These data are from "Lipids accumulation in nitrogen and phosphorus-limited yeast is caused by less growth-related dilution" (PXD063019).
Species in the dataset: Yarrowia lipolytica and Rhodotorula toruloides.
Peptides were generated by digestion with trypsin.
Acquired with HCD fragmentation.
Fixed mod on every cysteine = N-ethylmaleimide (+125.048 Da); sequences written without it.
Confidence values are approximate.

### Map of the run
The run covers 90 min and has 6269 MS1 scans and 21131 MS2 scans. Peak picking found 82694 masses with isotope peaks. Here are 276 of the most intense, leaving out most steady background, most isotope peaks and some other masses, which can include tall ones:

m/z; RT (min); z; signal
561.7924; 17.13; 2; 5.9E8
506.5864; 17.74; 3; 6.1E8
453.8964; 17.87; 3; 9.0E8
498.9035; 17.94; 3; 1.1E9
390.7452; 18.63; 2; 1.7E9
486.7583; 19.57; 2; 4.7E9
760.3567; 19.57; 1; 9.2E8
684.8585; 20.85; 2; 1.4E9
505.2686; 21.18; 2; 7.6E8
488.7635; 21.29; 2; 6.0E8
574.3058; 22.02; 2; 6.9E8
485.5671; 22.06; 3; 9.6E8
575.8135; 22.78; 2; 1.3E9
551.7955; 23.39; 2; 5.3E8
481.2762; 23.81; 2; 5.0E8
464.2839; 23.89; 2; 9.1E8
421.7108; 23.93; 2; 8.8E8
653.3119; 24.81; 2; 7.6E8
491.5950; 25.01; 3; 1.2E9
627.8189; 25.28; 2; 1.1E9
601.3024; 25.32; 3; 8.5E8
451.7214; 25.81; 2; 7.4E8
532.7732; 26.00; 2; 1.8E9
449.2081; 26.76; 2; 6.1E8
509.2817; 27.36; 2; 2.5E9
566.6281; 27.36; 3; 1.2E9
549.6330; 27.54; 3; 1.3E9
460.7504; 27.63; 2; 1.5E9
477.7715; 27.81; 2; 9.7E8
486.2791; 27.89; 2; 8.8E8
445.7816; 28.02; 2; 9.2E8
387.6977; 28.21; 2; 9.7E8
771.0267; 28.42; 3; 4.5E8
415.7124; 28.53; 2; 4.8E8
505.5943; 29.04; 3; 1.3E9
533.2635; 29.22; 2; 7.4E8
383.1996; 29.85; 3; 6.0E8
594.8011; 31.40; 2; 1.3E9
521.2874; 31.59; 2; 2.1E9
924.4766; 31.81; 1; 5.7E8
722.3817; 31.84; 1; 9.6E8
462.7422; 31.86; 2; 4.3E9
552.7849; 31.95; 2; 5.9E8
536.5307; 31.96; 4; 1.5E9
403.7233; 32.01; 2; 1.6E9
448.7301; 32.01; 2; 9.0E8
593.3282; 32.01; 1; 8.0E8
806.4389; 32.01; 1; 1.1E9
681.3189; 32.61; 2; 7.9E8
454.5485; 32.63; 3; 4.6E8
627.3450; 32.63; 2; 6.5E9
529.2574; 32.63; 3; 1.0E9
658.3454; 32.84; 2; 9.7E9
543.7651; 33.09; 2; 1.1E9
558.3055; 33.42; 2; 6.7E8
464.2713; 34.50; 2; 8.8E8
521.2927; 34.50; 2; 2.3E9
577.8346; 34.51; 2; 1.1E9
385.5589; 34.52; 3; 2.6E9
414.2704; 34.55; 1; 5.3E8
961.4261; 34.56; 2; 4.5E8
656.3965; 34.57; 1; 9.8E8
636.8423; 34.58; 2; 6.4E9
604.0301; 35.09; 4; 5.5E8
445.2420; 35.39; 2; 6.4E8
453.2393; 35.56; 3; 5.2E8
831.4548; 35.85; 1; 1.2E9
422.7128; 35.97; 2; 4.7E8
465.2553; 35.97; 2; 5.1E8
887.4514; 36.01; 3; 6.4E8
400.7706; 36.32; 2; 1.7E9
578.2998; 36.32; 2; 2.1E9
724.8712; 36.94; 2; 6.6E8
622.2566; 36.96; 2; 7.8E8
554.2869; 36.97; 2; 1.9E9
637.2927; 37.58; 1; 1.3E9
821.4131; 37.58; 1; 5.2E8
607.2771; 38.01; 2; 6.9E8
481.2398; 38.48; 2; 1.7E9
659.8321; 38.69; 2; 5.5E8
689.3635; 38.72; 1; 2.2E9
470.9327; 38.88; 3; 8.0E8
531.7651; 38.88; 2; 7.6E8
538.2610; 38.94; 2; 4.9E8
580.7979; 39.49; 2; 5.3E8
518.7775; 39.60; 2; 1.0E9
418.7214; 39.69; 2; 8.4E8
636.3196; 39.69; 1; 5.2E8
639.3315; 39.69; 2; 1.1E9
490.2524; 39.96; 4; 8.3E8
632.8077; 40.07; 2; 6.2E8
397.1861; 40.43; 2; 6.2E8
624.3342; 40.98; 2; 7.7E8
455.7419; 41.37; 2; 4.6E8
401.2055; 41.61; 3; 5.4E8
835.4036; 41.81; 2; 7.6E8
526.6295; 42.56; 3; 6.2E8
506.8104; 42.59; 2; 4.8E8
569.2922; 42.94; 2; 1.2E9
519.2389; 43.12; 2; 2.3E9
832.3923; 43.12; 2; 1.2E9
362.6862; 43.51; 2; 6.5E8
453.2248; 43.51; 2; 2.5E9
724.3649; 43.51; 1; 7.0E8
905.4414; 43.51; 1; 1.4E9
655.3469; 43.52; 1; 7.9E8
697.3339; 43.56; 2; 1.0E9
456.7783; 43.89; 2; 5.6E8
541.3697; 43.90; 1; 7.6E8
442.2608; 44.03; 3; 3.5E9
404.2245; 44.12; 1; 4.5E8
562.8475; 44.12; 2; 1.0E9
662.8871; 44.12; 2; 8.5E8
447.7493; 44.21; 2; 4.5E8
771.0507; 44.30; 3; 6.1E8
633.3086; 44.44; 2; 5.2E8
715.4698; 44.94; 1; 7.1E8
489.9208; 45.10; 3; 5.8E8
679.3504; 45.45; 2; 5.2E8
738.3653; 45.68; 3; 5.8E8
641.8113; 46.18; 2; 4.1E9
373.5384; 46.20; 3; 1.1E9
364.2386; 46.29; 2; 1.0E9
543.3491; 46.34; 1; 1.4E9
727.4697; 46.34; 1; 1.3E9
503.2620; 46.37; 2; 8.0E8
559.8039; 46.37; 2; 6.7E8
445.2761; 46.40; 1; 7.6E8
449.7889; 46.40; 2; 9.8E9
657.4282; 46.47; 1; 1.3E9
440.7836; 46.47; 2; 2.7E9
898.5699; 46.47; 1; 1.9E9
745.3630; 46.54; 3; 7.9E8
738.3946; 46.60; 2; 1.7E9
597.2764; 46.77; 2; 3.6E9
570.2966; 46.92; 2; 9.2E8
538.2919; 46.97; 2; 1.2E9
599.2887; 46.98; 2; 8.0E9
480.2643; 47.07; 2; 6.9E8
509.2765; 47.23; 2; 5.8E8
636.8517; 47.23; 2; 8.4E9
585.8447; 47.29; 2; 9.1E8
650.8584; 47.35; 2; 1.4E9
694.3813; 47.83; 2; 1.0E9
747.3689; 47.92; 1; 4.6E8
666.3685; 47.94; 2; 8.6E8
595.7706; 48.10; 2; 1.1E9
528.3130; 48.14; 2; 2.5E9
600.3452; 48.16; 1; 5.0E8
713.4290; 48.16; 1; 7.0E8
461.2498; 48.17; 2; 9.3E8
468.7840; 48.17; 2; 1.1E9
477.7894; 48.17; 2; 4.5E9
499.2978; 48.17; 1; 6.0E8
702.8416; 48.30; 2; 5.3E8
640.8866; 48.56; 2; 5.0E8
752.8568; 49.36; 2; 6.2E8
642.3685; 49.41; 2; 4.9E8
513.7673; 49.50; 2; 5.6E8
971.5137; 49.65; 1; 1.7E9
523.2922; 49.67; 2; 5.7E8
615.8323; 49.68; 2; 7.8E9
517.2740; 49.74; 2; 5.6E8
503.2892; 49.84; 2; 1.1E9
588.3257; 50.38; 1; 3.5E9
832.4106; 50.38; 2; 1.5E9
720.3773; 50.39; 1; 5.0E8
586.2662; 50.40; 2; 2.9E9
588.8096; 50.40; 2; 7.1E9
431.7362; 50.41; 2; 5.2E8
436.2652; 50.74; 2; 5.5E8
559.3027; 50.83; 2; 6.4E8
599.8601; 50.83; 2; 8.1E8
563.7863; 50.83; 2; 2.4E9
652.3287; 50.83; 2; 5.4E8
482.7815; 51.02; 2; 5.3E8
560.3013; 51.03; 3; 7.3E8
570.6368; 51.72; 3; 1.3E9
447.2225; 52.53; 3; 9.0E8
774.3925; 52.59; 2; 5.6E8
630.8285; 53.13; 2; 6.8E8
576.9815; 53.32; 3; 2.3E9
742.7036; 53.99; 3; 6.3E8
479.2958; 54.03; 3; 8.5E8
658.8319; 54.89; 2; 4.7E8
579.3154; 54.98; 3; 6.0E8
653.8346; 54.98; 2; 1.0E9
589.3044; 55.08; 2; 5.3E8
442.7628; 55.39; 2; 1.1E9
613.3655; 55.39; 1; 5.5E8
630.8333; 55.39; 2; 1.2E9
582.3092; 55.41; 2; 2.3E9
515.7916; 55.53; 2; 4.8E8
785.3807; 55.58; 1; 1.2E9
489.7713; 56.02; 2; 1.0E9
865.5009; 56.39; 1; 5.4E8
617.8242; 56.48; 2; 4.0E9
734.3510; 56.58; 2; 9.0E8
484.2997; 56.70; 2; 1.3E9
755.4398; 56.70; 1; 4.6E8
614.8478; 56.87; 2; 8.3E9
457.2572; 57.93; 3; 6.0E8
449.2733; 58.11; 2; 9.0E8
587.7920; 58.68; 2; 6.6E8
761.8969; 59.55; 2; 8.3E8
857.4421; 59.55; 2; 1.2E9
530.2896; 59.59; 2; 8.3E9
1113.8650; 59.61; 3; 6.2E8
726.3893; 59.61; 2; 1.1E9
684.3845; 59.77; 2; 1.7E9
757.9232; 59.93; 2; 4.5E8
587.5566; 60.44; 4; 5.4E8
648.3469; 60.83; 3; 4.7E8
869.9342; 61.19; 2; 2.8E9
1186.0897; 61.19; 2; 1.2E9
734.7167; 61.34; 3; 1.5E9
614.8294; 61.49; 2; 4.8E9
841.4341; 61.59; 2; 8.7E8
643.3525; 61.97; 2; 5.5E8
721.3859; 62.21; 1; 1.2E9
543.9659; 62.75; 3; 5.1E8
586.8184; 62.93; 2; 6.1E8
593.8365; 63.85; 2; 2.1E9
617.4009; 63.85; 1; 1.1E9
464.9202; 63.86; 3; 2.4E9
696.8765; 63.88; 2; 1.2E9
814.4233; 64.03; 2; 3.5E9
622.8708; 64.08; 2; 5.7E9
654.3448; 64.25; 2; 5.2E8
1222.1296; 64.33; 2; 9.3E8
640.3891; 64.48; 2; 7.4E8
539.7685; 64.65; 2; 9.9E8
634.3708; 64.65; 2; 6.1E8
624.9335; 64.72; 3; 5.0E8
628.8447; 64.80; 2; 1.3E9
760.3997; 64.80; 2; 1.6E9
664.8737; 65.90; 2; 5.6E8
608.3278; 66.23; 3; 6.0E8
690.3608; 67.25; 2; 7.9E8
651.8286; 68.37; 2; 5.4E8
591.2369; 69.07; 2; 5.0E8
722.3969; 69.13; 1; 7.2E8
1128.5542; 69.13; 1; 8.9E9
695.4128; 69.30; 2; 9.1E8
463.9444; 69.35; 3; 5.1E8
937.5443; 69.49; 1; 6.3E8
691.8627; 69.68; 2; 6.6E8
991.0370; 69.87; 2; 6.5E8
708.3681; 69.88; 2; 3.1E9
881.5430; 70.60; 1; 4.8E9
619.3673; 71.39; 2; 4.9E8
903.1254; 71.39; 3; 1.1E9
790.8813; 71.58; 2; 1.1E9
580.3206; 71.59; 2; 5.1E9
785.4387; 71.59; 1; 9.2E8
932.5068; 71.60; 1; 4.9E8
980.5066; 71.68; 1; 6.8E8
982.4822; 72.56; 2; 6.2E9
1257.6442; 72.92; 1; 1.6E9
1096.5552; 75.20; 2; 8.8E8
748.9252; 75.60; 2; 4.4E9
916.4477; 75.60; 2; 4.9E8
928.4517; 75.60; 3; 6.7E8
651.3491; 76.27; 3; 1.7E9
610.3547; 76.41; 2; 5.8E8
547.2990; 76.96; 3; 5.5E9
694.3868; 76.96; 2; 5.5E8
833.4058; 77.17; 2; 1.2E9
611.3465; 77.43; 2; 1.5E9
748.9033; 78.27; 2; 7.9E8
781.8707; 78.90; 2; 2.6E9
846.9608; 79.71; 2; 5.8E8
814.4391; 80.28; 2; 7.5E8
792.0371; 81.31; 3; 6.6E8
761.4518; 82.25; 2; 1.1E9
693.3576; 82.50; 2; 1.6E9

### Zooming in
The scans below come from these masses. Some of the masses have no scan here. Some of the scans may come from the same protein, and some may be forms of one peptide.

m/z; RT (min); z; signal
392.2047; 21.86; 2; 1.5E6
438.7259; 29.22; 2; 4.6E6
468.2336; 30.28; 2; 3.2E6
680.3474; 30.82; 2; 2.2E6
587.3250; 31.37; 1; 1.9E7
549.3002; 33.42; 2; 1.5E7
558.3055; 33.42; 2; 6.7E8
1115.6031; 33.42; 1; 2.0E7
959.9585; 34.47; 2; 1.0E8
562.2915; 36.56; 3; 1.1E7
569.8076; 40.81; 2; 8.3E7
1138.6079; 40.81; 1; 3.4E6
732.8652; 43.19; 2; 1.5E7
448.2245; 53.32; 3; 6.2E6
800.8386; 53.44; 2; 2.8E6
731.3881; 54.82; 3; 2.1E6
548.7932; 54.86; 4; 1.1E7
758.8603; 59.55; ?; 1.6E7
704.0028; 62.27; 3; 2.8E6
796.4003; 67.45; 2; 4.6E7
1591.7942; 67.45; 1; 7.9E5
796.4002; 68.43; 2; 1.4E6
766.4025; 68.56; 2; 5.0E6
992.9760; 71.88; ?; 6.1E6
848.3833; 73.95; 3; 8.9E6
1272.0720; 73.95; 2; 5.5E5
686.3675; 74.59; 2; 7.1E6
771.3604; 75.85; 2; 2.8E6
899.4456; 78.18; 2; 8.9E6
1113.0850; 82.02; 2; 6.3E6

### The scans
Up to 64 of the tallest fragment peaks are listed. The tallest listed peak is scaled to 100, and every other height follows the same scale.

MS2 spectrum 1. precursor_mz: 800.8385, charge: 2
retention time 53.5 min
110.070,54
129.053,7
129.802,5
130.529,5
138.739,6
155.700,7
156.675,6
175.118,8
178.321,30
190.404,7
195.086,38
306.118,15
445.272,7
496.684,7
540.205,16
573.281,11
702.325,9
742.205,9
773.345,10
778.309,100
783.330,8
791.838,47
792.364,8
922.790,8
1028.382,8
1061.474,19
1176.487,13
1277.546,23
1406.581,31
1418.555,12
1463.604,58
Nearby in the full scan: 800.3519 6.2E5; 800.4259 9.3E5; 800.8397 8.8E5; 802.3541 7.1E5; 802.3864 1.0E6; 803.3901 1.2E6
Proposed sequence: unknown

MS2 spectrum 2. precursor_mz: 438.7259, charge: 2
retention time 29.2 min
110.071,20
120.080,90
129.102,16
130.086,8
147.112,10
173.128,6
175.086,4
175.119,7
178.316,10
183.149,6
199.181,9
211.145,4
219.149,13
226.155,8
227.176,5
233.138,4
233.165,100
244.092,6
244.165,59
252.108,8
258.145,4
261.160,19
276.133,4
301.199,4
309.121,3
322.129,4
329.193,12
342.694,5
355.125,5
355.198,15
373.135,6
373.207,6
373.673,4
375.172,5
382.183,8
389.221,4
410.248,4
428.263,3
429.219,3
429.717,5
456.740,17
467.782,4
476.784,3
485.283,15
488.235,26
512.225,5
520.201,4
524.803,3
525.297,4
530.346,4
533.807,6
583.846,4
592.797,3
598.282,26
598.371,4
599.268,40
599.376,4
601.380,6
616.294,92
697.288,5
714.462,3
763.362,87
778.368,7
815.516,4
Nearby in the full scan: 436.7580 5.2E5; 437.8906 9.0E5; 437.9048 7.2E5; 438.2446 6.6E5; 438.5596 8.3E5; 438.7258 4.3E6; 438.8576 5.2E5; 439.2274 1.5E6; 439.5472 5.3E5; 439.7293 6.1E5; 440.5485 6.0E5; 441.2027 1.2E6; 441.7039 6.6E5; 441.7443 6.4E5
Proposed sequence: LFQDEPK
Est. probability: 99%
Source protein: Acireductone dioxygenase (ADI1, A0A511KBC2)
Marked peaks:
120.080  immonium F
129.102  y1-H2O
130.086  y1-NH3
147.112  y1
226.155  y2-H2O
233.165  a2
244.092  internal QD
244.165  y2
261.160  b2
276.133  internal FQ
355.125  internal QDE-H2O
355.198  y3-H2O
373.135  internal QDE
373.207  y3
373.673  y6-NH3²⁺
382.183  y6²⁺
389.221  b3
429.717  parent-H2O²⁺
488.235  y4
520.201  internal FQDE
598.282  y5-H2O
599.268  y5-NH3
616.294  y5
763.362  y6

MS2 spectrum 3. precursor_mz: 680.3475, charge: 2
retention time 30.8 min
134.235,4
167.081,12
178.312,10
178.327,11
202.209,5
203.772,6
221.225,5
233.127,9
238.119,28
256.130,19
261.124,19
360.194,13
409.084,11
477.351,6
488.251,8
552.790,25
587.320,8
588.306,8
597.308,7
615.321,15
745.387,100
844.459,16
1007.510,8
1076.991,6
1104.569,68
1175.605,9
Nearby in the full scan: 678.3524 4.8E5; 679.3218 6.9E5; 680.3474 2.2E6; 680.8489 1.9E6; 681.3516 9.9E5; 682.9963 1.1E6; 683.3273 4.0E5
Proposed sequence: PSAPYVPSSQAQK
Est. probability: 90%
Source protein: Two-component response regulator (Rt10032_c16g5746, A0A511KMX2)
Marked peaks:
167.081  b2-H2O
233.127  internal PY-CO
238.119  b3-H2O
256.130  b3
261.124  internal PY
360.194  internal PYV
552.790  y10²⁺
587.320  a6
588.306  y11²⁺
597.308  b6-H2O
615.321  b6
745.387  y7
844.459  y8
1007.510  y9
1104.569  y10
1175.605  y11

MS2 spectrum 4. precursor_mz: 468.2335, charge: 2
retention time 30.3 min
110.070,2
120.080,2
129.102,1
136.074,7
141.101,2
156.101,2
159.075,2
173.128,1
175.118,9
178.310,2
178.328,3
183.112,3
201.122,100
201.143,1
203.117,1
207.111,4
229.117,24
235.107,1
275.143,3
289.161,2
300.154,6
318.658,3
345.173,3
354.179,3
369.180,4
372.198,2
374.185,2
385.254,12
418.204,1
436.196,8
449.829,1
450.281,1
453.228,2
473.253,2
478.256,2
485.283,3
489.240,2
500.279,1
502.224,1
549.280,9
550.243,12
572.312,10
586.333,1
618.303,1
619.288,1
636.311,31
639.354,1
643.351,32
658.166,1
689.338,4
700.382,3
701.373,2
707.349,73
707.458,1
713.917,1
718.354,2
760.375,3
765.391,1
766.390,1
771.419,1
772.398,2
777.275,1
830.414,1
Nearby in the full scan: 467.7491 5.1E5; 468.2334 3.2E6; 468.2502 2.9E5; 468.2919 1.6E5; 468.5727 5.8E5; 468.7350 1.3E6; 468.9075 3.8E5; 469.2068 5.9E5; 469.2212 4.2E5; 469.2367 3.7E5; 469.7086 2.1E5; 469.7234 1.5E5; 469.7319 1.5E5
Proposed sequence: DIASIM[Oxidation]NR
Est. probability: 99%
Source protein: Tyrosine aminotransferase (AAT19DRAFT_16065, A0A2T0A5M2)
Marked peaks:
159.075  internal AS
175.118  y1
201.122  a2
229.117  b2
275.143  y4²⁺
289.161  y2
300.154  b3
318.658  y5²⁺
345.173  y6-H2O²⁺
354.179  y6²⁺
369.180  b4-H2O
372.198  y3-CH4SO
436.196  y3
485.283  y4-CH4SO
549.280  y4
572.312  y5-CH4SO
618.303  y5-H2O
619.288  y5-NH3
636.311  y5
643.351  y6-CH4SO
689.338  y6-H2O
707.349  y6

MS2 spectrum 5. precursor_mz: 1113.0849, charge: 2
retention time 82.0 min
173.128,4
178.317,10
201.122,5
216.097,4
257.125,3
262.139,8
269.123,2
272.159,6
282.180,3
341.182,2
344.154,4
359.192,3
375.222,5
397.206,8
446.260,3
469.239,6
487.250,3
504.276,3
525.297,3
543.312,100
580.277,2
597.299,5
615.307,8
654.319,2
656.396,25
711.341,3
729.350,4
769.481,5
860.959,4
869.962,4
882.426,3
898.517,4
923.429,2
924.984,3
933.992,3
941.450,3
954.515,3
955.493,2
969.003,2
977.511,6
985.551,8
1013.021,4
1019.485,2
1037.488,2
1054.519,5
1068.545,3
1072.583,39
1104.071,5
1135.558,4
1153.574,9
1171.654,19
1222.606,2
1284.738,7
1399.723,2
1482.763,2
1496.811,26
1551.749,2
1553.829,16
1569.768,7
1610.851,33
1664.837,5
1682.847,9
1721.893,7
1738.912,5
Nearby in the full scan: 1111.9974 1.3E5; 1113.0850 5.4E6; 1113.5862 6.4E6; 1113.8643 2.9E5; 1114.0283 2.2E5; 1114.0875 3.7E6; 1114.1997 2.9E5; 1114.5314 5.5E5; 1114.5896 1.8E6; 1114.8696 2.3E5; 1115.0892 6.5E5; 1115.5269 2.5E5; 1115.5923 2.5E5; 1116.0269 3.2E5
Proposed sequence: SLASQQGGPDLVSSEIIPALDK
Est. probability: 50%
Alternatives: SLASQQGGPDLVSSEILPALDK - 50%
The I/L forms fit the peaks equally well.
Source protein: BY PROTMAP: gi|647394773|emb|CDR36007.1| RHTO0S01e12134g1_1 [Rhodosporidium toruloides] (FGENESH: predicted gene_2.362, A0A0K3C9M3)
Marked peaks, assuming the first:
173.128  a2
201.122  b2
216.097  internal SQ
257.125  internal QQ
262.139  y2
272.159  b3
282.180  internal IPA
341.182  b4-H2O
344.154  internal SQQ
359.192  b4
375.222  y3
397.206  internal PALD
446.260  y4
469.239  b5-H2O
487.250  b5
525.297  y5-H2O
543.312  y5
597.299  b6-H2O
615.307  b6
654.319  b7-H2O
656.396  y6
711.341  b8-H2O
729.350  b8
769.481  y7
860.959  y17-H2O²⁺
869.962  y17²⁺
898.517  y8
923.429  b10-H2O
924.984  y18-H2O²⁺
933.992  y18²⁺
969.003  y19-NH3²⁺
977.511  y19²⁺
985.551  y9
1013.021  y20²⁺
1037.488  b11-NH3
1054.519  b11
1072.583  y10
1104.071  parent-H2O²⁺
1135.558  b12-H2O
1153.574  b12
1171.654  y11
1222.606  b13-H2O
1284.738  y12
1496.811  y14
1551.749  b16-H2O
1553.829  y15
1569.768  b16
1610.851  y16
1664.837  b17-H2O
1682.847  b17
1721.893  y17-NH3
1738.912  y17

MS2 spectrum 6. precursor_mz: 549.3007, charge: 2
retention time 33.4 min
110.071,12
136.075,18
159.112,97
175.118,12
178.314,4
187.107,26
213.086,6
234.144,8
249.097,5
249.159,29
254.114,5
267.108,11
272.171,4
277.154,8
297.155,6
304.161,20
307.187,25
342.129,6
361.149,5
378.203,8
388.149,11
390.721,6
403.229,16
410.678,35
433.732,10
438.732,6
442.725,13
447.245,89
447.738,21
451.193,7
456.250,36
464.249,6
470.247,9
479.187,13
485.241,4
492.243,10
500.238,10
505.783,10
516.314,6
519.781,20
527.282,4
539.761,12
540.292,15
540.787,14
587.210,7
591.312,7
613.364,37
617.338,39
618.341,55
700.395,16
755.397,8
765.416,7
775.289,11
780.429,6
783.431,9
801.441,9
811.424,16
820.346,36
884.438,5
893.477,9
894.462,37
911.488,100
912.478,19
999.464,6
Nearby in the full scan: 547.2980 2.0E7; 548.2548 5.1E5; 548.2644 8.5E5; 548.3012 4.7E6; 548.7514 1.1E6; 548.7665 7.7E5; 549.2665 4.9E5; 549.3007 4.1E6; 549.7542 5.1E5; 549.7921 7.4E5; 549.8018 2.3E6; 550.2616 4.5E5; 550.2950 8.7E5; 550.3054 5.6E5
Proposed sequence: SVQT[Dehydrated]SPLVER
Est. probability: 80%
Source protein: Tyrosine aminotransferase (AAT19DRAFT_16065, A0A2T0A5M2), if the peptide is right
Marked peaks:
159.112  a2
175.118  y1
187.107  b2
297.155  b3-H2O
304.161  y2
307.187  y5²⁺
403.229  y3
447.245  y8-H2O²⁺
447.738  y8-NH3²⁺
456.250  y8²⁺
505.783  y9²⁺
516.314  y4
540.292  parent-H2O²⁺
540.787  parent-NH3²⁺
613.364  y5
700.395  y6
783.431  y7
893.477  y8-H2O
894.462  y8-NH3
911.488  y8

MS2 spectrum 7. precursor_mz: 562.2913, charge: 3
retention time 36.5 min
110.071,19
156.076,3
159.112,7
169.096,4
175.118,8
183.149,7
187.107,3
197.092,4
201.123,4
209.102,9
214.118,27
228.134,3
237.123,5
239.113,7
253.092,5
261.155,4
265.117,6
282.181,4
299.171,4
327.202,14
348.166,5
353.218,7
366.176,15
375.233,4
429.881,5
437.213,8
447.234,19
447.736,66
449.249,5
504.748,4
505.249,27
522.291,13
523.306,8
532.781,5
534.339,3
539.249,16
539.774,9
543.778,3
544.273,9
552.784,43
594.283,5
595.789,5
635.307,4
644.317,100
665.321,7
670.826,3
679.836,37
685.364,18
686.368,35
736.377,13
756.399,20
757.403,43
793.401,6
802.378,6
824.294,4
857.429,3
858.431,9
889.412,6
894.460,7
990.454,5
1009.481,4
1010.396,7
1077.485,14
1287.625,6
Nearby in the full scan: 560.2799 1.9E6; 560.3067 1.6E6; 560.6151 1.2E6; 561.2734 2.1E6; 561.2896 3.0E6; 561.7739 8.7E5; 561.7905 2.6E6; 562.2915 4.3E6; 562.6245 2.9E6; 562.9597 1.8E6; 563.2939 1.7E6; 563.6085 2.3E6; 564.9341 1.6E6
Proposed sequence: VNLAPISTSHATSSGSR
Est. probability: 99%
Source protein: BY PROTMAP: gi|342318981|gb|EGU10933.1| Organic hydroperoxide resistance protein [Rhodotorula glutinis ATCC 204091] (FGENESH: predicted gene_14.202, A0A0K3CU87)
Marked peaks:
110.071  immonium H
175.118  y1
197.092  b2-NH3
214.118  b2
282.181  internal LAP
299.171  internal NLA
327.202  b3
539.249  y11²⁺
594.283  y6
595.789  y12²⁺
635.307  y13-H2O²⁺
644.317  y13²⁺
665.321  y7
670.826  y14-H2O²⁺
679.836  y14²⁺
736.377  y15²⁺
793.401  y16²⁺
802.378  y8
889.412  y9
990.454  y10
1077.485  y11
1287.625  y13

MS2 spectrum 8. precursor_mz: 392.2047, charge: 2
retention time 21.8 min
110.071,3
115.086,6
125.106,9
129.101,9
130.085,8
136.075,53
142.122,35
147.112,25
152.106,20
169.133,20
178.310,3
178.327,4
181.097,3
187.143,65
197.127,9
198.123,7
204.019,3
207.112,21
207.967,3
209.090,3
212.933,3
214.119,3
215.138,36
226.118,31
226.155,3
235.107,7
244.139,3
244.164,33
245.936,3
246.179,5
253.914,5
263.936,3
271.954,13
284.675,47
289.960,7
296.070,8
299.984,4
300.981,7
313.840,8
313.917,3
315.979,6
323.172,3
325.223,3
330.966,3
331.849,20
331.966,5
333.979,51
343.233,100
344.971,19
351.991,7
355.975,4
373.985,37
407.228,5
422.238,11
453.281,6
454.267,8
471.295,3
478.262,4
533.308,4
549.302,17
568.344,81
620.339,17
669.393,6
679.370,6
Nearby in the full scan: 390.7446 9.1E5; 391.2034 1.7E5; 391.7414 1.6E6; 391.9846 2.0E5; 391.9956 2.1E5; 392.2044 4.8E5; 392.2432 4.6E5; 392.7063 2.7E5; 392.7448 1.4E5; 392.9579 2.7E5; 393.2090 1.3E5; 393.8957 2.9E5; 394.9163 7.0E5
Proposed sequence: YAAAYPK
Est. probability: 90%
Source protein: BY PROTMAP: gi|647394773|emb|CDR36007.1| RHTO0S01e12134g1_1 [Rhodosporidium toruloides] (FGENESH: predicted gene_2.362, A0A0K3C9M3)
Marked peaks:
129.101  y1-H2O
130.085  y1-NH3
136.075  immonium Y
147.112  y1
207.112  a2
226.155  y2-H2O
235.107  b2
244.164  y2
407.228  y3
478.262  y4
549.302  y5
620.339  y6

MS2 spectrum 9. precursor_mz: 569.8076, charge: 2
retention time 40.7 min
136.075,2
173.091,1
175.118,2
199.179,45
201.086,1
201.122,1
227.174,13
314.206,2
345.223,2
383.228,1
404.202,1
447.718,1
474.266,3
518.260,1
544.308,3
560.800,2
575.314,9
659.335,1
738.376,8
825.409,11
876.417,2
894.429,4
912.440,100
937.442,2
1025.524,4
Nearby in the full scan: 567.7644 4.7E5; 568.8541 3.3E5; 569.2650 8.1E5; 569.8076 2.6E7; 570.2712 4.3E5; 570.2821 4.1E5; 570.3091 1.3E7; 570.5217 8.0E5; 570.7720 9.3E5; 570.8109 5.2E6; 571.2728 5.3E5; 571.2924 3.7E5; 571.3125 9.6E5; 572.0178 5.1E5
Proposed sequence: LISSYTEVAR
Est. probability: 99%
Source protein: Two-component response regulator (Rt10032_c16g5746, A0A511KMX2)
Marked peaks:
136.075  immonium Y
175.118  y1
199.179  a2
201.122  internal IS
227.174  b2
314.206  b3
345.223  y3
383.228  b4-H2O
404.202  y7-H2O²⁺
447.718  y8-H2O²⁺
474.266  y4
560.800  parent-H2O²⁺
575.314  y5
738.376  y6
825.409  y7
894.429  y8-H2O
912.440  y8
1025.524  y9

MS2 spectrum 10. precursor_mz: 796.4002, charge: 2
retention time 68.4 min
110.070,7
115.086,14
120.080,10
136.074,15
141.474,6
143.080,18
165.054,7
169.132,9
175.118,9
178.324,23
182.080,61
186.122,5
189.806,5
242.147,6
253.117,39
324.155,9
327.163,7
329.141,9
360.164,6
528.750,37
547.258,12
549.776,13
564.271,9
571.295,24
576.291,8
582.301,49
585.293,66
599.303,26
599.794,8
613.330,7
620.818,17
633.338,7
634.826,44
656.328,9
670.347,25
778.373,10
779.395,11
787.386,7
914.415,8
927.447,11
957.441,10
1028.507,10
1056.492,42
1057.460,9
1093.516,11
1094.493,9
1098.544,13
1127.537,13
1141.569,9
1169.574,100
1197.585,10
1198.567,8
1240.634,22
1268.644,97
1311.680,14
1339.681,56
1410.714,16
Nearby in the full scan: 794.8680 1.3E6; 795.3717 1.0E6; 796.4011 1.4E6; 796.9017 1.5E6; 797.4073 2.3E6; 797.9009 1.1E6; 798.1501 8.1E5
Proposed sequence: AAGEDIVRDELVAAY
Est. probability: 99%
Source protein: BY PROTMAP: gi|647394773|emb|CDR36007.1| RHTO0S01e12134g1_1 [Rhodosporidium toruloides] (FGENESH: predicted gene_2.362, A0A0K3C9M3)
Marked peaks:
115.086  a2
136.074  immonium Y
143.080  b2
182.080  y1
242.147  internal VAA
253.117  y2
324.155  y3
329.141  b4
528.750  b10²⁺
576.291  b11-H2O²⁺
585.293  b11²⁺
634.826  b12²⁺
656.328  b7
670.347  b13²⁺
787.386  parent-H2O²⁺
927.447  b9
1056.492  b10
1169.574  b11
1268.644  b12
1311.680  a13
1339.681  b13
1410.714  b14

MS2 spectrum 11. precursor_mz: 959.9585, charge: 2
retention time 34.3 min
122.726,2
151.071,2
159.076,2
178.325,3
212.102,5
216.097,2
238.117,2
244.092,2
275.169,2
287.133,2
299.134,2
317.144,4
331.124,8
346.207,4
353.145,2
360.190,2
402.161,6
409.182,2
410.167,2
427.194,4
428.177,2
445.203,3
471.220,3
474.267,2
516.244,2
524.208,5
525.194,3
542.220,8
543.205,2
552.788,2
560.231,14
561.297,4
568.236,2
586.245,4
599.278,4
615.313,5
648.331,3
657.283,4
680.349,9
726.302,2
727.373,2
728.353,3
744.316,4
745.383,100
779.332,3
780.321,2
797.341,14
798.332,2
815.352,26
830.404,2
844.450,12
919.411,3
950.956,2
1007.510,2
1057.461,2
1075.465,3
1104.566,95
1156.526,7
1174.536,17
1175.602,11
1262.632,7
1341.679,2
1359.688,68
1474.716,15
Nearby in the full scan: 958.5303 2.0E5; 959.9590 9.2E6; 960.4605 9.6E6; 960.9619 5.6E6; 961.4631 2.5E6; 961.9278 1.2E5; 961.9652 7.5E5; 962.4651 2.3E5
Compared with scan 3, the neutral mass is about 559.22 Da heavier. Recurring here: scan 3's y7, y8, y9, y10, y10²⁺ and y11. Moved by the same mass: that scan's b3 to 815.352 (b9 here), b6 to 1174.536 (b12 here).
Proposed sequence: GTASQDPSAPYVPSSQAQK
Est. probability: 99%
Source protein: Two-component response regulator (Rt10032_c16g5746, A0A511KMX2)
Marked peaks:
159.076  b2
212.102  b3-H2O
216.097  internal SQ
244.092  internal QD
275.169  y2
287.133  internal ASQ
299.134  b4-H2O
317.144  b4
331.124  internal SQD
346.207  y3
360.190  internal PYV
402.161  internal ASQD
427.194  b5-H2O
428.177  b5-NH3
445.203  b5
471.220  internal PSSQA
474.267  y4
516.244  internal PSAPY
542.220  b6-H2O
543.205  b6-NH3
552.788  y10²⁺
560.231  b6
561.297  y5
599.278  internal PSSQAQ
615.313  internal PSAPYV
648.331  y6
657.283  b7
680.349  y13²⁺
726.302  b8-H2O
727.373  y7-H2O
728.353  y7-NH3
744.316  b8
745.383  y7
797.341  b9-H2O
798.332  b9-NH3
815.352  b9
844.450  y8
950.956  parent-H2O²⁺
1007.510  y9
1057.461  b11-H2O
1075.465  b11
1104.566  y10
1156.526  b12-H2O
1174.536  b12
1175.602  y11
1262.632  y12
1341.679  y13-H2O
1359.688  y13
1474.716  y14

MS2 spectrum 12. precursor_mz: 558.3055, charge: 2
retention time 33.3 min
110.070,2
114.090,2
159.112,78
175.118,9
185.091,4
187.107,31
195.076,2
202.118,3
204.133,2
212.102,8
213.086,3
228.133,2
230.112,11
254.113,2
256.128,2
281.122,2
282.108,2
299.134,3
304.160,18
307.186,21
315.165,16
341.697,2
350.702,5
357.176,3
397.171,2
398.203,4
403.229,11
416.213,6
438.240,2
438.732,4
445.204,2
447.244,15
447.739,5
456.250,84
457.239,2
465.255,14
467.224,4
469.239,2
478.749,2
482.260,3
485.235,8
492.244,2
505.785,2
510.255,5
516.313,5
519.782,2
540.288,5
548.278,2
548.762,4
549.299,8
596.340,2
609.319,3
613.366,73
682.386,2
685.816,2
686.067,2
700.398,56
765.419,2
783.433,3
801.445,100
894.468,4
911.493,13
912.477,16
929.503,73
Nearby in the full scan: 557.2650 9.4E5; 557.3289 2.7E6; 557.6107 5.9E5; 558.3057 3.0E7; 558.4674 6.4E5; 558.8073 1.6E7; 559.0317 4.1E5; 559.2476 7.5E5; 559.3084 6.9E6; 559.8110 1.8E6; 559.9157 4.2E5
Proposed sequence: SVQTSPLVER
Est. probability: 99%
Source protein: Tyrosine aminotransferase (AAT19DRAFT_16065, A0A2T0A5M2)
Marked peaks:
159.112  a2
175.118  y1
185.091  internal SP
187.107  b2
202.118  internal QT-CO
212.102  internal QT-H2O
228.133  internal VQ
230.112  internal QT
304.160  y2
307.186  y5²⁺
315.165  b3
341.697  y6-H2O²⁺
350.702  y6²⁺
398.203  b4-H2O
403.229  y3
416.213  b4
456.250  y8-H2O²⁺
465.255  y8²⁺
485.235  b5-H2O
505.785  y9-H2O²⁺
516.313  y4
549.299  parent-H2O²⁺
596.340  y5-NH3
613.366  y5
682.386  y6-H2O
700.398  y6
783.433  y7-H2O
801.445  y7
911.493  y8-H2O
912.477  y8-NH3
929.503  y8

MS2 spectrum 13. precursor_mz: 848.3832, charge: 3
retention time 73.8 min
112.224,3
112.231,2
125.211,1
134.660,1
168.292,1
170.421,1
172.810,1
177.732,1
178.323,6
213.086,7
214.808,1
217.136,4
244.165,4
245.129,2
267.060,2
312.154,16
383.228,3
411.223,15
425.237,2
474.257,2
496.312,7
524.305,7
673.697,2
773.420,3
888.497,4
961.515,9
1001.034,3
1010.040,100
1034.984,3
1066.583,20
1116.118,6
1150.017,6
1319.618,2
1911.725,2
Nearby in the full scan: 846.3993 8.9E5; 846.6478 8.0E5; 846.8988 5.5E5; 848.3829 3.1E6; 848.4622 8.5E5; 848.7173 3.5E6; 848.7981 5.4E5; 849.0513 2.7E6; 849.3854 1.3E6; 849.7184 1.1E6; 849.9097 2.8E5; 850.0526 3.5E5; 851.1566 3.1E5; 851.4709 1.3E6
Proposed sequence: MLDDGEYSDVVSWGHDGSTFVVK
Est. probability: 60%
Source protein: a variant or close relative of Two-component response regulator (Rt10032_c16g5746, A0A511KMX2), if the peptide is right
Marked peaks:
217.136  a2
245.129  b2
1034.984  y19²⁺
1150.017  y21²⁺
1319.618  y12

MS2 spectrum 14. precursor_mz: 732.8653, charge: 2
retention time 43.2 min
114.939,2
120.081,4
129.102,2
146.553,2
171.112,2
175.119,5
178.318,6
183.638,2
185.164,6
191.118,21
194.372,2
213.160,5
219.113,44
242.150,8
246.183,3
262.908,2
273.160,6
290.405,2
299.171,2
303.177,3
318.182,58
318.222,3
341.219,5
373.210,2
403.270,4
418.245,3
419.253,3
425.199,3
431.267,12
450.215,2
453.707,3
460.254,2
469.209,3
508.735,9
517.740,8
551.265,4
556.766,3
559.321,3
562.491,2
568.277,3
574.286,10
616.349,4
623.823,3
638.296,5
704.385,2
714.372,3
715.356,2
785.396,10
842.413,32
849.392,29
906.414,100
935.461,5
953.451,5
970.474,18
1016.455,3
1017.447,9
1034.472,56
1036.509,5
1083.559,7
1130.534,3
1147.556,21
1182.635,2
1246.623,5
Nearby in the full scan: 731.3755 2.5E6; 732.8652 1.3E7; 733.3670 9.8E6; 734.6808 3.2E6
Proposed sequence: AFVIQGPNSTM[Oxidation]QR
Est. probability: 99%
Source protein: Tyrosine aminotransferase (AAT19DRAFT_16065, A0A2T0A5M2)
Marked peaks:
120.081  immonium F
175.119  y1
185.164  internal VI-CO
191.118  a2
213.160  internal VI
219.113  b2
242.150  internal IQ
299.171  internal IQG
303.177  y2
318.182  b3
341.219  internal VIQ
403.270  a4
425.199  y7²⁺
431.267  b4
450.215  y3
453.707  y8²⁺
508.735  y9-H2O²⁺
517.740  y9²⁺
551.265  y4
559.321  b5
574.286  y10²⁺
616.349  b6
623.823  y11²⁺
638.296  y5
785.396  y7-CH4SO
842.413  y8-CH4SO
849.392  y7
906.414  y8
970.474  y9-CH4SO
1016.455  y9-H2O
1017.447  y9-NH3
1034.472  y9
1083.559  y10-CH4SO
1130.534  y10-NH3
1147.556  y10
1246.623  y11

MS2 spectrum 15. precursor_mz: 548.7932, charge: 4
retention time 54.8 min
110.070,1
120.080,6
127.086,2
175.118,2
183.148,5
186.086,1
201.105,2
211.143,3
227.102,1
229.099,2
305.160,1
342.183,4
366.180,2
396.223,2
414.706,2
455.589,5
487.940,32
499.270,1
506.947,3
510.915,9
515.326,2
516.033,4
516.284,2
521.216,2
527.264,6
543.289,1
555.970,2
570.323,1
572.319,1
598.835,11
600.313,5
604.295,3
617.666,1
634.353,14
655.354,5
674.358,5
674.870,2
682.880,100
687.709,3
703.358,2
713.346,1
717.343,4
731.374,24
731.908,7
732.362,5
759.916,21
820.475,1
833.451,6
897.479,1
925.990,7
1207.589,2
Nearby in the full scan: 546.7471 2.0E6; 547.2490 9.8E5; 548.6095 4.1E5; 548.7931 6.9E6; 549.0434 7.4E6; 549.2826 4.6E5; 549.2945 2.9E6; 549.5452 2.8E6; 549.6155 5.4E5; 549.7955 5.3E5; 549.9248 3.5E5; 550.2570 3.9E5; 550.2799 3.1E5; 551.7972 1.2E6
Proposed sequence: MPIGGAFGPPAGYRPAHQVLR
Est. probability: 99%
Source protein: Proteophosphoglycan 5 (FGENESH: predicted gene_12.159, A0A0K3CMD7)
Marked peaks:
110.070  immonium H
120.080  immonium F
175.118  y1
183.148  internal PI-CO
186.086  internal GGA
201.105  a2
211.143  internal PI
229.099  b2
342.183  b3
396.223  internal PIGGA
455.589  y12³⁺
487.940  y13³⁺
499.270  a6
506.947  y14³⁺
515.326  y4
516.033  y20⁴⁺
516.284  y20⁴⁺ M+1
527.264  b6
543.289  internal PIGGAF
555.970  y15³⁺
570.323  y9²⁺
598.835  y10²⁺
617.666  y18³⁺
634.353  y11²⁺
655.354  y19³⁺
682.880  y12²⁺
687.709  y20³⁺
713.346  b8-H2O
759.916  y14²⁺
820.475  y7
833.451  y15²⁺
897.479  y17²⁺
925.990  y18²⁺

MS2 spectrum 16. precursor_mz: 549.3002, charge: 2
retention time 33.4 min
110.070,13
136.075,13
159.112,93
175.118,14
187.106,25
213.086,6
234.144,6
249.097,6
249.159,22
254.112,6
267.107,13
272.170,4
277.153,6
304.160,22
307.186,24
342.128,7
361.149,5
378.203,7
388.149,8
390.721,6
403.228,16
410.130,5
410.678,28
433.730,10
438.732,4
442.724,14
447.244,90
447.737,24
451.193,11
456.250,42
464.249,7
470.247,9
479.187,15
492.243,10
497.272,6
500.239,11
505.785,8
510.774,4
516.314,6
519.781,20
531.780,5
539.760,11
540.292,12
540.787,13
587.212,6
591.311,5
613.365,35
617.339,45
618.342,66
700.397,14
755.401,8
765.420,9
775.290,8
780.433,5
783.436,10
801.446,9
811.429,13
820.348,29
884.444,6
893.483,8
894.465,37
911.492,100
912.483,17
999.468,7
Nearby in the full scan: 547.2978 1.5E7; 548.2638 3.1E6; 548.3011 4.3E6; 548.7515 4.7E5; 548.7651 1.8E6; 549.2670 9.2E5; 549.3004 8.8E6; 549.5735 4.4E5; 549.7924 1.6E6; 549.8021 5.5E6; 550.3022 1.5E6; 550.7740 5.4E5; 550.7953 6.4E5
Compared with scan 12, this peptide measures about 18.01 Da lighter. Shared peaks include scan 12's b2, y1, y2, y3, y4, y5, y5²⁺ and y6. Shifted by that mass, divided by the ion's charge: scan 12's y7 to 783.436, y8 to 911.492, y8²⁺ to 456.250.
Proposed sequence: SVQT[Dehydrated]SPLVER
Est. probability: 85%
Source protein: Tyrosine aminotransferase (AAT19DRAFT_16065, A0A2T0A5M2)
Marked peaks:
159.112  a2
175.118  y1
187.106  b2
304.160  y2
307.186  y5²⁺
403.228  y3
447.244  y8-H2O²⁺
447.737  y8-NH3²⁺
456.250  y8²⁺
497.272  y9-NH3²⁺
505.785  y9²⁺
516.314  y4
540.292  parent-H2O²⁺
540.787  parent-NH3²⁺
613.365  y5
700.397  y6
765.420  y7-H2O
783.436  y7
893.483  y8-H2O
894.465  y8-NH3
911.492  y8

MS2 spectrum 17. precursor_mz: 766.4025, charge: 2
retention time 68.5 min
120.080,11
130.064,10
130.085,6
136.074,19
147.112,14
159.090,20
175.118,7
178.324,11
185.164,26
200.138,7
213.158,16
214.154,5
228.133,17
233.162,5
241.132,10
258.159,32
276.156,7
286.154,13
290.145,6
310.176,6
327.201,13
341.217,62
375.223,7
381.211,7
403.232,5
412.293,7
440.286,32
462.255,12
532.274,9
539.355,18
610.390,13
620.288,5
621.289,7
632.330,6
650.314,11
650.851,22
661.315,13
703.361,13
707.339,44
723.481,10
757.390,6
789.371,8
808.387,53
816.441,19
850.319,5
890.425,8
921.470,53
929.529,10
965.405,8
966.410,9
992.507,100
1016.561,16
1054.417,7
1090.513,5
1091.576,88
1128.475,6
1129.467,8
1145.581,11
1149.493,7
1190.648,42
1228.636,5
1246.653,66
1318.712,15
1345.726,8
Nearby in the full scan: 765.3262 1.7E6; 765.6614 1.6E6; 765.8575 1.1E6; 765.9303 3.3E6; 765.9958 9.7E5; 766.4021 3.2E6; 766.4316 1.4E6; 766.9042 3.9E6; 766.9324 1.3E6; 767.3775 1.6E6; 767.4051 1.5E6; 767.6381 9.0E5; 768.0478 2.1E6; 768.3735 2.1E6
Proposed sequence: WVTESILAQEDLK
Est. probability: 99%
Source protein: BY PROTMAP: gi|472581657|gb|EMS19380.1| cell division control protein Cdc25 [Rhodosporidium toruloides NP11] gi|647398380|emb|CDR42239.1| RHTO0S06e11364g1_1 [Rhodosporidium toruloides] (FGENESH: predicted gene_3.636, A0A0K3C9C3)
Marked peaks:
130.085  y1-NH3
147.112  y1
159.090  immonium W
258.159  a2
286.154  b2
375.223  y3
632.330  y5
703.361  y6
757.390  parent-H2O²⁺
816.441  y7
929.529  y8
1016.561  y9
1228.636  y11-H2O
1246.653  y11
1345.726  y12
Probably mixed in: LVQVVALTGGMSVEK/2 at m/z 765.93, with b2 213.158, y2 276.156, b3 341.217, b4 440.286, y4 462.255, b5 539.355, b6 610.390, y6 650.314, y7 707.339, y8 808.387, y9 921.470, y10 992.507, y11 1091.576, y12 1190.648

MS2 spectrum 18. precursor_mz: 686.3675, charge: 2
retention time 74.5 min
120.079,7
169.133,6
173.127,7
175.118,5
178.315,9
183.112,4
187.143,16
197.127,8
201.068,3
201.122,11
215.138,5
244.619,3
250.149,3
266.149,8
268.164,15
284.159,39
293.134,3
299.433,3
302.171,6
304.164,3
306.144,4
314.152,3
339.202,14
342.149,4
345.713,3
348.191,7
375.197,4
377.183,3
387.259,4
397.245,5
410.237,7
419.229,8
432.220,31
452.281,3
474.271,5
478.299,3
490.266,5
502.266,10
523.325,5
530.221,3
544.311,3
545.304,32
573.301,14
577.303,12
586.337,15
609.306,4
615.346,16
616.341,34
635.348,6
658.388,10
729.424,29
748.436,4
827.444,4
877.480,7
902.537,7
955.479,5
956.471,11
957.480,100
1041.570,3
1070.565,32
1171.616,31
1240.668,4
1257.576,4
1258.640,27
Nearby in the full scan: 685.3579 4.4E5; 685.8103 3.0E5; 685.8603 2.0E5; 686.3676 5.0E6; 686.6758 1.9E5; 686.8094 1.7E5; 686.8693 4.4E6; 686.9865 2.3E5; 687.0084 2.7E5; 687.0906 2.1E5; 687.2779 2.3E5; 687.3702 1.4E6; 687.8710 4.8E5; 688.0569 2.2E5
Proposed sequence: ISTICLALGAER
Est. probability: 99%
Source protein: BY PROTMAP: gi|647394773|emb|CDR36007.1| RHTO0S01e12134g1_1 [Rhodosporidium toruloides] (FGENESH: predicted gene_2.362, A0A0K3C9M3)
Marked peaks:
173.127  a2
175.118  y1
183.112  b2-H2O
187.143  internal TI-CO
197.127  internal TI-H2O
201.122  b2
215.138  internal TI
284.159  b3-H2O
302.171  b3
304.164  y2
314.152  internal IC-CO
342.149  internal IC
375.197  y3
397.245  b4-H2O
432.220  y4
545.304  y5
577.303  y10-H2O²⁺
616.341  y6
729.424  y7
957.480  y8
1070.565  y9
1171.616  y10
1258.640  y11

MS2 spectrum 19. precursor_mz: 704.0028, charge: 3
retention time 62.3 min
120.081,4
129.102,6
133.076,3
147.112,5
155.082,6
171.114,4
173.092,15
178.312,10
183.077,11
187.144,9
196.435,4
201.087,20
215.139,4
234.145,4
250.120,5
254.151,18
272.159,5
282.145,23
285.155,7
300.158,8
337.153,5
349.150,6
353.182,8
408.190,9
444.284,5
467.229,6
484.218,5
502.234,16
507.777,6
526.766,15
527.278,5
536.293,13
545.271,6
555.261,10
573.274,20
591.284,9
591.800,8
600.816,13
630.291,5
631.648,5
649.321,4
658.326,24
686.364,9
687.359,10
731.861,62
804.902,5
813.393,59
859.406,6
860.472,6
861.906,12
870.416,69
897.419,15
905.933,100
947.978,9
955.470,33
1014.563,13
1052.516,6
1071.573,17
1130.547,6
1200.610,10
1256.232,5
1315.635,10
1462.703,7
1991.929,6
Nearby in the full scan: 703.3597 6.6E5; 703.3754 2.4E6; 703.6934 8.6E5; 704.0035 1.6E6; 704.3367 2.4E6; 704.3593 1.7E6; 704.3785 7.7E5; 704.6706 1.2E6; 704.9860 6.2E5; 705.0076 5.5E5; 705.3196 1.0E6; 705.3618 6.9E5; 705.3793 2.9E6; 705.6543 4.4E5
Proposed sequence: EAVANYFDEGPGGNWRISK
Est. probability: 99%
Source protein: Tyrosine aminotransferase (AAT19DRAFT_16065, A0A2T0A5M2)
Marked peaks:
120.081  immonium F
129.102  y1-H2O
147.112  y1
155.082  internal GP
171.114  internal AV
173.092  a2
183.077  b2-H2O
201.087  b2
234.145  y2
272.159  a3
282.145  b3-H2O
285.155  internal VAN
300.158  b3
349.150  internal ANY
353.182  b4-H2O
467.229  b5-H2O
507.777  y9²⁺
527.278  y10-H2O²⁺
536.293  y10²⁺
591.800  y11-H2O²⁺
600.816  y11²⁺
630.291  b6-H2O
649.321  y12-H2O²⁺
658.326  y12²⁺
731.861  y13²⁺
813.393  y14²⁺
860.472  y7
861.906  y15-NH3²⁺
870.416  y15²⁺
897.419  y16-NH3²⁺
905.933  y16²⁺
955.470  y17²⁺
1014.563  y9
1071.573  y10
1200.610  y11
1315.635  y12
1462.703  y13

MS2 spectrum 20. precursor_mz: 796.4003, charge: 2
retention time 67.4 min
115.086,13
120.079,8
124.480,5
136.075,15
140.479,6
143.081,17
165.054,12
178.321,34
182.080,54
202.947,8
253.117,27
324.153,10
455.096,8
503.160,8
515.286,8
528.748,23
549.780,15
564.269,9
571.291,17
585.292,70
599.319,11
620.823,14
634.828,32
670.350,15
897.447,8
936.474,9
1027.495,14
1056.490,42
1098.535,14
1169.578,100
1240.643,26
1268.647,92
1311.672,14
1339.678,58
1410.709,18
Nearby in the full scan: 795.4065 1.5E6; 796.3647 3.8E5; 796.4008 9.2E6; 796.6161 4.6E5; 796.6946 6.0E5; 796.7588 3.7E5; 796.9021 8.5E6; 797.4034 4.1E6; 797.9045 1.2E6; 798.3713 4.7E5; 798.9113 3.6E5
Same precursor as scan 10. Recurring here: scan 10's b11²⁺, b12, b12²⁺, b13, b14, y1, y2 and y3.
Proposed sequence: AAGEDIVRDELVAAY
Est. probability: 99%
Source protein: BY PROTMAP: gi|647394773|emb|CDR36007.1| RHTO0S01e12134g1_1 [Rhodosporidium toruloides] (FGENESH: predicted gene_2.362, A0A0K3C9M3)
Marked peaks:
115.086  a2
136.075  immonium Y
143.081  b2
182.080  y1
253.117  y2
324.153  y3
528.748  b10²⁺
585.292  b11²⁺
634.828  b12²⁺
936.474  y8
1056.490  b10
1169.578  b11
1240.643  a12
1268.647  b12
1339.678  b13
1410.709  b14

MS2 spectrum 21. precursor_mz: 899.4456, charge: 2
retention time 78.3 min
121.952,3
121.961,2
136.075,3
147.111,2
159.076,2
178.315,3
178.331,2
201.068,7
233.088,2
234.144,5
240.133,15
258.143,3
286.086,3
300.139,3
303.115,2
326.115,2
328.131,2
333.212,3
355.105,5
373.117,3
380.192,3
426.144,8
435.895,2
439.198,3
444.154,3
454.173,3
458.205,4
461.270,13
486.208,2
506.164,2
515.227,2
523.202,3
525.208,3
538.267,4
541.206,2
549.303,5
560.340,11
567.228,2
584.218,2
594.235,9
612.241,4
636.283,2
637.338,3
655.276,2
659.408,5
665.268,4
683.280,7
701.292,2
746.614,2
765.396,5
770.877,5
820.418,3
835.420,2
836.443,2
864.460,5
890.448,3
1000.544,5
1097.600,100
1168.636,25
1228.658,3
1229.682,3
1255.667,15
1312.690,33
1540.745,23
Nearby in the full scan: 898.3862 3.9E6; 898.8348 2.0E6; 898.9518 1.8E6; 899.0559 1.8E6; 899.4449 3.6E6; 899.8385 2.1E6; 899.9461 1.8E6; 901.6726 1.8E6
Proposed sequence: ASVCGSAPCLVVGAVSK
Est. probability: 99%
Source protein: Tyrosine aminotransferase (AAT19DRAFT_16065, A0A2T0A5M2)
Marked peaks:
147.111  y1
159.076  b2
234.144  y2
240.133  b3-H2O
258.143  b3
286.086  internal CG
300.139  internal VC-CO
326.115  internal PC
328.131  internal VC
333.212  y3
355.105  internal CGS-H2O
373.117  internal CGS
439.198  internal PCL
444.154  internal CGSA
461.270  y5
525.208  b5-H2O
538.267  internal PCLV
549.303  y10²⁺
560.340  y6
612.241  b6-H2O
637.338  internal PCLVV
659.408  y7
683.280  b7-H2O
701.292  b7
770.877  y14²⁺
820.418  y15²⁺
890.448  parent-H2O²⁺
1000.544  y9
1097.600  y10
1168.636  y11
1255.667  y12
1312.690  y13
1540.745  y14

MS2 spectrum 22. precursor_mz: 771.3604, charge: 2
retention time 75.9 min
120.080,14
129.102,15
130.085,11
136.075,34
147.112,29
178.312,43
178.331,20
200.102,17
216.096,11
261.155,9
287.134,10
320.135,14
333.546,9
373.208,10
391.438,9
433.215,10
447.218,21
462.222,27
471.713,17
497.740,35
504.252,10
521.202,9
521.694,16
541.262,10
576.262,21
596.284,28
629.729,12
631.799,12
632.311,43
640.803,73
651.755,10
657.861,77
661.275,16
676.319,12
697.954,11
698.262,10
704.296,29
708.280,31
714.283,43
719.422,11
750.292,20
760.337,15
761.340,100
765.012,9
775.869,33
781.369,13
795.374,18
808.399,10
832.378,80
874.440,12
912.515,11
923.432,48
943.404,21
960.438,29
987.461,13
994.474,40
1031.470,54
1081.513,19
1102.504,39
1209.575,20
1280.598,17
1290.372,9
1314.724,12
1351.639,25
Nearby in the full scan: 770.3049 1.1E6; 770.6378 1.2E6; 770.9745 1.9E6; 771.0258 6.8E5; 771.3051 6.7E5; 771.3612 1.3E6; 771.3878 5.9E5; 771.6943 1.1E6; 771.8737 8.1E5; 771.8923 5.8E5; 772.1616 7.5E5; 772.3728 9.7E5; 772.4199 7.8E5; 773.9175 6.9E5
Proposed sequence: unidentified

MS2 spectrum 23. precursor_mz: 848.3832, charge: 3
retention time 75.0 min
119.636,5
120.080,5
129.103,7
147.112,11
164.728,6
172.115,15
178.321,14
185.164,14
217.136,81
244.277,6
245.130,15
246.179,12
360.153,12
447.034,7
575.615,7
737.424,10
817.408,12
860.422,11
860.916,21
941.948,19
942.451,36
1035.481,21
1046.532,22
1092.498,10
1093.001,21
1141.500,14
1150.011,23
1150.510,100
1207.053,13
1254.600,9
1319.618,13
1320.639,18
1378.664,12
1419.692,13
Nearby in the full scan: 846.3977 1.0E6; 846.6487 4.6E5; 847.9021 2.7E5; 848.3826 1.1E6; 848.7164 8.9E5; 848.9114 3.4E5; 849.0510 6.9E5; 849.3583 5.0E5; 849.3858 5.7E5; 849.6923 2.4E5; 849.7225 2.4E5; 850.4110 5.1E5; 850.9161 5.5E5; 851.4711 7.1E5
Proposed sequence: MLDDGEYSDVVSWGHDGSTFVVK
Est. probability: 90%
Source protein: a variant or close relative of Two-component response regulator (Rt10032_c16g5746, A0A511KMX2)
Marked peaks:
120.080  immonium F
129.103  y1-H2O
147.112  y1
217.136  a2
245.130  b2
246.179  y2
360.153  b3
737.424  y7
860.422  y16²⁺
860.916  y16²⁺ M+1
941.948  y17²⁺
942.451  y17²⁺ M+1
1046.532  y10
1092.498  y20²⁺
1093.001  y20²⁺ M+1
1141.500  y21-NH3²⁺
1150.011  y21²⁺
1319.618  y12

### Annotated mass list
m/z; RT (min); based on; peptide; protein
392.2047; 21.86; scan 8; YAAAYPK; BY PROTMAP: gi|647394773|emb|CDR36007.1| RHTO0S01e12134g1_1 [Rhodosporidium toruloides] (A0A0K3C9M3)
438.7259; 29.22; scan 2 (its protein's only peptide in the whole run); LFQDEPK; ADI1 (rests on one peptide)
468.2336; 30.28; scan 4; DIASIM[Oxidation]NR; Tyrosine aminotransferase (A0A2T0A5M2)
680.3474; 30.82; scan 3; PSAPYVPSSQAQK; Two-component response regulator (A0A511KMX2)
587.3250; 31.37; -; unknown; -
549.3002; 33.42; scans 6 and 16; SVQT[Dehydrated]SPLVER; Tyrosine aminotransferase (A0A2T0A5M2)
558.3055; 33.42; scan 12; SVQTSPLVER; Tyrosine aminotransferase (A0A2T0A5M2)
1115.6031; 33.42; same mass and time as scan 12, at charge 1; SVQTSPLVER; Tyrosine aminotransferase (A0A2T0A5M2)
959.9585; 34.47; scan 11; GTASQDPSAPYVPSSQAQK; Two-component response regulator (A0A511KMX2)
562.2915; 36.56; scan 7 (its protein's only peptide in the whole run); VNLAPISTSHATSSGSR; BY PROTMAP: gi|342318981|gb|EGU10933.1| Organic hydroperoxide resistance protein [Rhodotorula glutinis ATCC 204091] (A0A0K3CU87) (rests on one peptide)
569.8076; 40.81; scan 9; LISSYTEVAR; Two-component response regulator (A0A511KMX2)
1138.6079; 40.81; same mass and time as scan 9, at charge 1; LISSYTEVAR; Two-component response regulator (A0A511KMX2)
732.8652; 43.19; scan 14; AFVIQGPNSTM[Oxidation]QR; Tyrosine aminotransferase (A0A2T0A5M2)
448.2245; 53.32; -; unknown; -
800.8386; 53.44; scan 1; unknown; -
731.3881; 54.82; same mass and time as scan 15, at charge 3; MPIGGAFGPPAGYRPAHQVLR; Proteophosphoglycan 5 (A0A0K3CMD7)
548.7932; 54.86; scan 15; MPIGGAFGPPAGYRPAHQVLR; Proteophosphoglycan 5 (A0A0K3CMD7)
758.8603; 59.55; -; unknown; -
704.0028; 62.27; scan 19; EAVANYFDEGPGGNWRISK; Tyrosine aminotransferase (A0A2T0A5M2)
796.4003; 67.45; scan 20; AAGEDIVRDELVAAY; BY PROTMAP: gi|647394773|emb|CDR36007.1| RHTO0S01e12134g1_1 [Rhodosporidium toruloides] (A0A0K3C9M3)
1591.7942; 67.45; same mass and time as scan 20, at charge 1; AAGEDIVRDELVAAY; BY PROTMAP: gi|647394773|emb|CDR36007.1| RHTO0S01e12134g1_1 [Rhodosporidium toruloides] (A0A0K3C9M3)
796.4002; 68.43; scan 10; AAGEDIVRDELVAAY; BY PROTMAP: gi|647394773|emb|CDR36007.1| RHTO0S01e12134g1_1 [Rhodosporidium toruloides] (A0A0K3C9M3)
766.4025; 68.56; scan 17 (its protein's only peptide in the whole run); WVTESILAQEDLK; BY PROTMAP: gi|472581657|gb|EMS19380.1| cell division control protein Cdc25 [Rhodosporidium toruloides NP11] gi|647398380|emb|CDR42239.1| RHTO0S06e11364g1_1 [Rhodosporidium toruloides] (A0A0K3C9C3) (rests on one peptide)
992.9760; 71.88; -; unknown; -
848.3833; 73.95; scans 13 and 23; MLDDGEYSDVVSWGHDGSTFVVK; a variant or close relative of Two-component response regulator (A0A511KMX2)
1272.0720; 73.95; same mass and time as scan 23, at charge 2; MLDDGEYSDVVSWGHDGSTFVVK; a variant or close relative of Two-component response regulator (A0A511KMX2)
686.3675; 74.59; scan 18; ISTICLALGAER; BY PROTMAP: gi|647394773|emb|CDR36007.1| RHTO0S01e12134g1_1 [Rhodosporidium toruloides] (A0A0K3C9M3)
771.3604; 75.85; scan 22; unknown; -
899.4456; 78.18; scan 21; ASVCGSAPCLVVGAVSK; Tyrosine aminotransferase (A0A2T0A5M2)
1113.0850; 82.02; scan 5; SLASQQGGPDLVSSEIIPALDK (I or L uncertain); BY PROTMAP: gi|647394773|emb|CDR36007.1| RHTO0S01e12134g1_1 [Rhodosporidium toruloides] (A0A0K3C9M3)

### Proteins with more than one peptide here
- Scans 3, 9, 11 and 23: 4 peptides of Two-component response regulator (Rt10032_c16g5746, A0A511KMX2) or of its close relatives. Scan 13 may belong here too.
- Scans 4, 12, 14, 16, 19 and 21: 5 peptides of Tyrosine aminotransferase (AAT19DRAFT_16065, A0A2T0A5M2). These scans cover residues 24-33, 106-124, 221-228, 272-288 and 320-332 of its 450 residues. Scan 6 may belong here too.
- Scans 5, 8, 10, 18 and 20: 4 peptides of BY PROTMAP: gi|647394773|emb|CDR36007.1| RHTO0S01e12134g1_1 [Rhodosporidium toruloides] (FGENESH: predicted gene_2.362, A0A0K3C9M3). These scans cover residues 34-45, 151-157, 273-287 and 546-567 of its 607 residues.